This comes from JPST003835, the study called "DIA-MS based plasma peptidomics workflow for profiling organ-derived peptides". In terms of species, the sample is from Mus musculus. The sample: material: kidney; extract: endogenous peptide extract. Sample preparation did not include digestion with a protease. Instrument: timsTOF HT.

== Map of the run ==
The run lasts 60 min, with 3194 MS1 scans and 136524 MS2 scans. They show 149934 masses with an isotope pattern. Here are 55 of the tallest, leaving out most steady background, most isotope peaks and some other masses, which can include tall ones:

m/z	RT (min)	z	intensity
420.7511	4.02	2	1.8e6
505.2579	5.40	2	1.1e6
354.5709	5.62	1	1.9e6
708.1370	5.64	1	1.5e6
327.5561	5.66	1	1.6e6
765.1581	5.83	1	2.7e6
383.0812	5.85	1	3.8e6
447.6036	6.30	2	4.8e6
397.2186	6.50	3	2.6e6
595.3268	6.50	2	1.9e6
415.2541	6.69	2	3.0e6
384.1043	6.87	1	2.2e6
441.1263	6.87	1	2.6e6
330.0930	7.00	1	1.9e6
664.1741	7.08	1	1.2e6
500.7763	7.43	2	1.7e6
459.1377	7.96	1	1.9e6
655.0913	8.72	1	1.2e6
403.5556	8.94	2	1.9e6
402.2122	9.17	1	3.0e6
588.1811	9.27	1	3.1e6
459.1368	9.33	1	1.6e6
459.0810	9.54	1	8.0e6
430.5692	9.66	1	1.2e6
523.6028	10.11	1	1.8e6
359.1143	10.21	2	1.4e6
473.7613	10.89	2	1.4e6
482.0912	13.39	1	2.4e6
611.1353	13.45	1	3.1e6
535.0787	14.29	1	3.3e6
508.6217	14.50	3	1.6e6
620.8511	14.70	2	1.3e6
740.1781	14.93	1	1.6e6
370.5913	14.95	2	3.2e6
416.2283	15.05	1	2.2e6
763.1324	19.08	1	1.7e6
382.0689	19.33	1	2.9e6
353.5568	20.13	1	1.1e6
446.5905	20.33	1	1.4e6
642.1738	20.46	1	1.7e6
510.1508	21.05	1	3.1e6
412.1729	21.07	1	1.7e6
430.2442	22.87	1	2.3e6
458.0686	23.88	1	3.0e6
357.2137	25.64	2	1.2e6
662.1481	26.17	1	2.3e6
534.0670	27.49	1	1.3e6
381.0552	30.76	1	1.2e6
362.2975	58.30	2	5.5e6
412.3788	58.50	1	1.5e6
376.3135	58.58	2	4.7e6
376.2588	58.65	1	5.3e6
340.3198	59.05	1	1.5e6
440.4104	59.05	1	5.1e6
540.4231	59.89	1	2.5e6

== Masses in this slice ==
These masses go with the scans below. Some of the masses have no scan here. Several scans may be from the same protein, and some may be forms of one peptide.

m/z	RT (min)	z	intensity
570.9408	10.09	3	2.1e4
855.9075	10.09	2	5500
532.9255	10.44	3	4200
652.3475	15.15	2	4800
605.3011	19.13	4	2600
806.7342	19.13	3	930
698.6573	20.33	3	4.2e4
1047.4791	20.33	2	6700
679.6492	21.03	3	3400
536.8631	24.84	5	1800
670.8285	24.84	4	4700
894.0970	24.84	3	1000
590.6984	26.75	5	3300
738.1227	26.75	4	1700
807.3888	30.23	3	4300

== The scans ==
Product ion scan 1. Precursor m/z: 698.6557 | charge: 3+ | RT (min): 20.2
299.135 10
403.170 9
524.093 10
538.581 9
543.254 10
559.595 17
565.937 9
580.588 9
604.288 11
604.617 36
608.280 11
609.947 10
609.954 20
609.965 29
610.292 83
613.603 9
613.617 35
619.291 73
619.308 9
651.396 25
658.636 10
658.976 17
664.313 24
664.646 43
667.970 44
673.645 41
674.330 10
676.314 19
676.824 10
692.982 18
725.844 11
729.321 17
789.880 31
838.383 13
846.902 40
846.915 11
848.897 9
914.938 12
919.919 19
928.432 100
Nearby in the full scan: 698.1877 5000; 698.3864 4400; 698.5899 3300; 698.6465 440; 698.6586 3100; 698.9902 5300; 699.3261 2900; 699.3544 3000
Possible identities:
1. (+42.01)-AASRDADEIHKDVQNYYG	90%
Source protein: Arsenite methyltransferase (As3mt, Q91WU5)
Labelled peaks: b6-NH3²⁺ = 299.135 | b5 = 543.254 | y15³⁺ = 608.280 | b11-NH3²⁺ = 610.292 | y11-H2O²⁺ = 674.330 | b12²⁺ = 676.314 | precursor-NH3³⁺ = 692.982 | b13²⁺ = 725.844 | b7 = 729.321 | b14²⁺ = 789.880 | b15-NH3²⁺ = 838.383 | b15²⁺ = 846.902 | b16-NH3²⁺ = 919.919 | b16²⁺ = 928.432

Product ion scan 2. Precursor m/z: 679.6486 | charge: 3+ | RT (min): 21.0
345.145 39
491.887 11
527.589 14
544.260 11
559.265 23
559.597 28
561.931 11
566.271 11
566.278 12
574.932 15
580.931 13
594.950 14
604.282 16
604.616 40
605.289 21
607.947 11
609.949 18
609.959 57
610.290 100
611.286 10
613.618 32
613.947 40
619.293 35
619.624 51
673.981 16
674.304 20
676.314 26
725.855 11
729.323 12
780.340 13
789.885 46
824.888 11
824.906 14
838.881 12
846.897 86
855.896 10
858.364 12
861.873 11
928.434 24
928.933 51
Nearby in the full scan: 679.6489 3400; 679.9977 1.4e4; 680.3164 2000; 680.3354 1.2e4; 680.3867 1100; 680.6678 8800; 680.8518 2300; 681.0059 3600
Relative to scan 1, the neutral mass is about 57.02 Da lighter. The peaks in common include that scan's b7, b12²⁺, b13²⁺, b14²⁺, b15²⁺ and b16²⁺.
Possible identities:
1. (+42.01)-AASRDADEIHKDVQNYY	90%
Source protein: Arsenite methyltransferase (As3mt, Q91WU5)
Labelled peaks: y2 = 345.145 | b11-NH3²⁺ = 610.290 | precursor-NH3³⁺ = 673.981 | b12²⁺ = 676.314 | b13²⁺ = 725.855 | b7 = 729.323 | b14²⁺ = 789.885 | b15²⁺ = 846.897 | b8 = 858.364 | b16²⁺ = 928.434 | b16²⁺ 13C = 928.933

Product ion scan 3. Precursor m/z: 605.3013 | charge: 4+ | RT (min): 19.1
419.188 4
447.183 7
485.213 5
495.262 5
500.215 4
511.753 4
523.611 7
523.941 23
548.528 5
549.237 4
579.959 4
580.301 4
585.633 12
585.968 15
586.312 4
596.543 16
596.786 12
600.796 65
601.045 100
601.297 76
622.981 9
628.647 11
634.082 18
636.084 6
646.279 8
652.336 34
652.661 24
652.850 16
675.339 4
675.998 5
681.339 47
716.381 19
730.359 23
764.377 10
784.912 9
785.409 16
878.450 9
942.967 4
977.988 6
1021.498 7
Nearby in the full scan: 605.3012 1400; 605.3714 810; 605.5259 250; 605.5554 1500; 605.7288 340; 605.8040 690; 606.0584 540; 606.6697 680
Possible identities:
1. QTFSAEWHQWKSTHRRLYG	90%
Source protein: Procathepsin L (Ctsl, P06797)
Labelled peaks: b4-NH3 = 447.183 | b8-H2O²⁺ = 485.213 | y8²⁺ = 495.262 | y12³⁺ = 523.611 | b9-H2O²⁺ = 549.237 | y13³⁺ = 585.633 | y13³⁺ 13C = 585.968 | precursor-H2O⁴⁺ = 600.796 | precursor-NH3⁴⁺ = 601.045 | precursor-NH3⁴⁺ 13C = 601.297 | y14³⁺ = 628.647 | b6-H2O = 646.279 | y15³⁺ = 652.336 | y16³⁺ = 681.339 | y11²⁺ = 716.381 | y17³⁺ = 730.359 | y12²⁺ = 784.912 | y15²⁺ = 977.988 | y16²⁺ = 1021.498

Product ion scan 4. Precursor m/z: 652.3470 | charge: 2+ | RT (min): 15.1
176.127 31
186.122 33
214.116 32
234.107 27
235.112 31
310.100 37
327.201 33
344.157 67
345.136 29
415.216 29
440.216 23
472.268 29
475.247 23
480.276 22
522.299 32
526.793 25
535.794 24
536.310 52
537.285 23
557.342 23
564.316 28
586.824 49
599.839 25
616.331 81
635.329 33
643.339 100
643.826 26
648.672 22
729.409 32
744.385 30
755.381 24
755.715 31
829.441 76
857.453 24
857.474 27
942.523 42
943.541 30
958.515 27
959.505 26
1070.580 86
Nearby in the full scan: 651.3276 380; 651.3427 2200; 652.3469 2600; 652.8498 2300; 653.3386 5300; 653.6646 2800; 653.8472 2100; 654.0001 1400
Possible identities:
1. NVLKTSADLQTN	90%
Source protein: Arsenite methyltransferase (As3mt, Q91WU5)
Labelled peaks: a2 = 186.122 | b2 = 214.116 | y2 = 234.107 | b3 = 327.201 | y3-H2O = 344.157 | y3-NH3 = 345.136 | b8²⁺ = 415.216 | y4 = 475.247 | b10-H2O²⁺ = 526.793 | b10²⁺ = 535.794 | y10-NH3²⁺ = 537.285 | precursor-H2O²⁺ = 643.339 | precursor-NH3²⁺ = 643.826 | b8 = 829.441 | b9 = 942.523 | b10 = 1070.580

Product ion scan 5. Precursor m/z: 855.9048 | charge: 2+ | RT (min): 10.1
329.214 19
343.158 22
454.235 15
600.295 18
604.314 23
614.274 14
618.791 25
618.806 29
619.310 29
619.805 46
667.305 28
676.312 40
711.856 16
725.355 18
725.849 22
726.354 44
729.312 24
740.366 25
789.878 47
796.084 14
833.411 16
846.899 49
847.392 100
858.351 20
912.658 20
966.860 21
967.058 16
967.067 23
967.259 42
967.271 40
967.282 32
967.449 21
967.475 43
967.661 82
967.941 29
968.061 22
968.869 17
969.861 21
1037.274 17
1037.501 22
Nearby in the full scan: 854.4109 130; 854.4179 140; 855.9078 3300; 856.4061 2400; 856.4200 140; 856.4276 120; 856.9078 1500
Against scan 2, the neutral mass is about 326.13 Da lighter. Shared peaks include that scan's b7, b8, b12²⁺, b13²⁺ and b14²⁺.
Possible identities:
1. (+42.01)-AASRDADEIHKDVQN	99%
Source protein: Arsenite methyltransferase (As3mt, Q91WU5)
Labelled peaks: y3-NH3 = 343.158 | b11²⁺ = 618.806 | b11²⁺ 13C = 619.310 | b12-H2O²⁺ = 667.305 | b12²⁺ = 676.312 | b13²⁺ = 725.849 | b7 = 729.312 | y6 = 740.366 | b14²⁺ = 789.878 | precursor-H2O²⁺ = 846.899 | precursor-NH3²⁺ = 847.392 | b8 = 858.351

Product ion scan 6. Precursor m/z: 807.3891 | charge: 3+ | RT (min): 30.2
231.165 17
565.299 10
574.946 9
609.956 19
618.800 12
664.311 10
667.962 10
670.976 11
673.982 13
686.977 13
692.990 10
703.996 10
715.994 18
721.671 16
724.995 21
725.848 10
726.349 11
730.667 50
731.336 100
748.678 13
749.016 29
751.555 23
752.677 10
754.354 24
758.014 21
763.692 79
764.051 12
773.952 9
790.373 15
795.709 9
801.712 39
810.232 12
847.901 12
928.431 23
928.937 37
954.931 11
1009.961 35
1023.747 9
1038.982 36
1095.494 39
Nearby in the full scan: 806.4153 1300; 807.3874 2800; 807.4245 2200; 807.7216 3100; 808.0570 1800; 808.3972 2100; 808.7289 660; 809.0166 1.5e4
Possible identities:
1. (+42.01)-AASRDADEIHKDVQNYYGNVL	85%
2. another sequence or form	15%
Source protein: Arsenite methyltransferase (As3mt, Q91WU5)
Labelled peaks: y5 = 565.299 | b11²⁺ = 618.800 | b13²⁺ = 725.848 | b13²⁺ 13C = 726.349 | precursor-NH3³⁺ = 801.712 | b16²⁺ = 928.431 | b16²⁺ 13C = 928.937 | b17²⁺ = 1009.961 | b19²⁺ = 1095.494

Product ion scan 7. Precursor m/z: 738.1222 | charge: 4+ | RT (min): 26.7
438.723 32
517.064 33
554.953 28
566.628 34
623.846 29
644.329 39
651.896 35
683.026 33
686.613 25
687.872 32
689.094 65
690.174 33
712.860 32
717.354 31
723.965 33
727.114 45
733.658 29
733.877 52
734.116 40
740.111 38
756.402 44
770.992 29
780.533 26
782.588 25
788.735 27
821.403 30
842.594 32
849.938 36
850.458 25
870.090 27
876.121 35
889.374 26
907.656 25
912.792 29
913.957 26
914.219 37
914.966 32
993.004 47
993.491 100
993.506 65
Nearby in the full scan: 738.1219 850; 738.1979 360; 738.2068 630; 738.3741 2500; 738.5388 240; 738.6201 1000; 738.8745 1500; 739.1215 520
Possible identities:
1. TPKFDQTFSAEWHQWKSTHRRLY	90%
Source protein: Procathepsin L (Ctsl, P06797)
Labelled peaks: y12³⁺ = 566.628 | y9²⁺ = 623.846 | y10²⁺ = 687.872 | y22⁴⁺ = 712.860 | b6 = 717.354 | y11²⁺ = 756.402 | y13²⁺ = 913.957 | y15²⁺ = 993.004 | y15²⁺ 13C = 993.506

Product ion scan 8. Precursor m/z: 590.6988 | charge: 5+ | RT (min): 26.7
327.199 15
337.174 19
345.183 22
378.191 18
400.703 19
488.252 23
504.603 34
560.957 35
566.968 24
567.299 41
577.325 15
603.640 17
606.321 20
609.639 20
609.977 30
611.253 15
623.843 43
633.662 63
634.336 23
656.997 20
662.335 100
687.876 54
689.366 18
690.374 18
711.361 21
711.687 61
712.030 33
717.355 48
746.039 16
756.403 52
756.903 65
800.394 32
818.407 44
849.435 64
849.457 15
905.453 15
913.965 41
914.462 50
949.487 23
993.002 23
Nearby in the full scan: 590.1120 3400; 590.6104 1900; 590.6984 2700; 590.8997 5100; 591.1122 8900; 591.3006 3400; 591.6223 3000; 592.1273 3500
Same neutral mass as scan 7, at another charge and at about the same time. Recurring here: that scan's b6, y9²⁺, y10²⁺, y11²⁺, y13²⁺ and y15²⁺.
Possible identities:
1. TPKFDQTFSAEWHQWKSTHRRLY	90%
Source protein: Procathepsin L (Ctsl, P06797)
Labelled peaks: b3 = 327.199 | b7-H2O²⁺ = 400.703 | internal-PKFD = 488.252 | y11³⁺ = 504.603 | y13³⁺ = 609.639 | y13³⁺ 13C = 609.977 | y9²⁺ = 623.843 | y15³⁺ = 662.335 | y10²⁺ = 687.876 | a6 = 689.366 | y16³⁺ = 711.361 | b6 = 717.355 | y11²⁺ = 756.403 | y11²⁺ 13C = 756.903 | b7-H2O = 800.394 | b7 = 818.407 | y12²⁺ = 849.435 | y13-NH3²⁺ = 905.453 | y13²⁺ = 913.965 | y13²⁺ 13C = 914.462 | y14²⁺ = 949.487 | y15²⁺ = 993.002

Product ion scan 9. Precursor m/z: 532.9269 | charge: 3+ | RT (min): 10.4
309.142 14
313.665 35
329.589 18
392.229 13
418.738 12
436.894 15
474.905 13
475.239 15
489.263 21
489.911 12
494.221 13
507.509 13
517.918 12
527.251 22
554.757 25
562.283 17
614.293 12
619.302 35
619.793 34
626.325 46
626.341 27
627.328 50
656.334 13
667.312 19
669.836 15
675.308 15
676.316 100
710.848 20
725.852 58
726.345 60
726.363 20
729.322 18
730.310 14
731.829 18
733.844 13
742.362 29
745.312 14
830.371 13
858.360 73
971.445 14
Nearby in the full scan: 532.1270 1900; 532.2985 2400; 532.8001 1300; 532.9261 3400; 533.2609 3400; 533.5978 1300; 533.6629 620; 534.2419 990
Compared with scan 5, this peptide measures about 114.04 Da lighter. Shared peaks include scan 5's b7, b8, b12²⁺ and b13²⁺. Moved by the same mass: that scan's y6 to 626.325 (y5 here).
Possible identities:
1. (+42.01)-AASRDADEIHKDVQ	99%
Source protein: Arsenite methyltransferase (As3mt, Q91WU5)
Labelled peaks: y5²⁺ = 313.665 | y4 = 489.263 | precursor-NH3³⁺ = 527.251 | b10²⁺ = 554.757 | b6 = 614.293 | y5 = 626.325 | b12-H2O²⁺ = 667.312 | b12²⁺ = 676.316 | b13²⁺ = 725.852 | b7 = 729.322 | y13-NH3²⁺ = 733.844 | y13²⁺ = 742.362 | a8 = 830.371 | b8 = 858.360 | b9 = 971.445

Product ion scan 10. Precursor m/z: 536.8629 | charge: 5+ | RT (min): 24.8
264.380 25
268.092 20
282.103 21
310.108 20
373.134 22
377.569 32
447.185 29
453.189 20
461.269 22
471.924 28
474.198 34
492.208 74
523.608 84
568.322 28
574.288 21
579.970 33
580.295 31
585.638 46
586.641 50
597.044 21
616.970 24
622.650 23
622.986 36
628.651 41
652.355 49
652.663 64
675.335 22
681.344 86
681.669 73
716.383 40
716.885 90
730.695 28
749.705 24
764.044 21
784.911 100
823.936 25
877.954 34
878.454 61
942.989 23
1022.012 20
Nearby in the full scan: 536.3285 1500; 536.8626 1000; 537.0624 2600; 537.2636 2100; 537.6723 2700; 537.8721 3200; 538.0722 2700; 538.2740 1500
Compared with scan 3, this peptide measures about 262.10 Da heavier. The peaks in common include scan 3's y11²⁺, y12²⁺, y12³⁺, y13³⁺, y14³⁺ and y16³⁺.
Possible identities:
1. FDQTFSAEWHQWKSTHRRLYG	90%
Source protein: Procathepsin L (Ctsl, P06797)
Labelled peaks: internal-EWH = 453.189 | b4-H2O = 474.198 | b4 = 492.208 | y12³⁺ = 523.608 | internal-HQWK = 580.295 | y13³⁺ = 585.638 | y14³⁺ = 628.651 | y10²⁺ = 652.355 | y16³⁺ = 681.344 | y11²⁺ = 716.383 | y18³⁺ = 764.044 | y12²⁺ = 784.911 | y13²⁺ = 877.954 | y13²⁺ 13C = 878.454

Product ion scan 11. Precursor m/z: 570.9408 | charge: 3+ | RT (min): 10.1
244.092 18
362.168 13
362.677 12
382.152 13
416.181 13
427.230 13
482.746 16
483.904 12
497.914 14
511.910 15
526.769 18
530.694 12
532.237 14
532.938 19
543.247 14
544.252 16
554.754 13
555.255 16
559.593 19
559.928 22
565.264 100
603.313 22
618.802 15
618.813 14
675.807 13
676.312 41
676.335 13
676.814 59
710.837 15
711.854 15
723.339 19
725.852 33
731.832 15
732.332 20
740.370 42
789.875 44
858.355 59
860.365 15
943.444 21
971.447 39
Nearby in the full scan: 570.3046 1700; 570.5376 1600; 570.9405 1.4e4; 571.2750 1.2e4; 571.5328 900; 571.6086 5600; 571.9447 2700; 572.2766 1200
The same neutral mass as scan 5, in a different charge state and at about the same time. Shared peaks include scan 5's b8, b11²⁺, b12²⁺, b13²⁺, b14²⁺ and y6.
Possible identities:
1. (+42.01)-AASRDADEIHKDVQN	99%
Source protein: Arsenite methyltransferase (As3mt, Q91WU5)
Labelled peaks: y2-NH3 = 244.092 | y6-NH3²⁺ = 362.168 | y7²⁺ = 427.230 | y8-H2O²⁺ = 482.746 | b5 = 543.247 | b10²⁺ = 554.754 | b10²⁺ 13C = 555.255 | precursor-NH3³⁺ = 565.264 | y5 = 603.313 | b11²⁺ = 618.802 | b12²⁺ = 676.312 | b12²⁺ 13C = 676.814 | y6-NH3 = 723.339 | b13²⁺ = 725.852 | y6 = 740.370 | b14²⁺ = 789.875 | b8 = 858.355 | a9 = 943.444 | b9 = 971.447

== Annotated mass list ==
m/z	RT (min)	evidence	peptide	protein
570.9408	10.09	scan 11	(+42.01)-AASRDADEIHKDVQN	As3mt
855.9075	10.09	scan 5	(+42.01)-AASRDADEIHKDVQN	As3mt
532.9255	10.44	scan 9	(+42.01)-AASRDADEIHKDVQ	As3mt
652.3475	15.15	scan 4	NVLKTSADLQTN	As3mt
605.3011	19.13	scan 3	QTFSAEWHQWKSTHRRLYG	Ctsl
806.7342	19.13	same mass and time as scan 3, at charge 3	QTFSAEWHQWKSTHRRLYG	Ctsl
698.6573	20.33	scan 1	(+42.01)-AASRDADEIHKDVQNYYG	As3mt
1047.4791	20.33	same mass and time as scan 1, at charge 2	(+42.01)-AASRDADEIHKDVQNYYG	As3mt
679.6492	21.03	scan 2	(+42.01)-AASRDADEIHKDVQNYY	As3mt
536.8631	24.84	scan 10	FDQTFSAEWHQWKSTHRRLYG	Ctsl
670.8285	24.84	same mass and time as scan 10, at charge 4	FDQTFSAEWHQWKSTHRRLYG	Ctsl
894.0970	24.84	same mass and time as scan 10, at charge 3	FDQTFSAEWHQWKSTHRRLYG	Ctsl
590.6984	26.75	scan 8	TPKFDQTFSAEWHQWKSTHRRLY	Ctsl
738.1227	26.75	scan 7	TPKFDQTFSAEWHQWKSTHRRLY	Ctsl
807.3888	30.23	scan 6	(+42.01)-AASRDADEIHKDVQNYYGNVL	As3mt

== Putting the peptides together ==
- Scans 1, 2, 4, 5, 6, 9 and 11: 6 peptides of Arsenite methyltransferase (As3mt, Q91WU5). These scans cover residues 2-31 of its 376 residues.
- Scans 3, 7, 8 and 10: 3 peptides of Procathepsin L (Ctsl, P06797). These scans cover residues 18-41 of its 334 residues.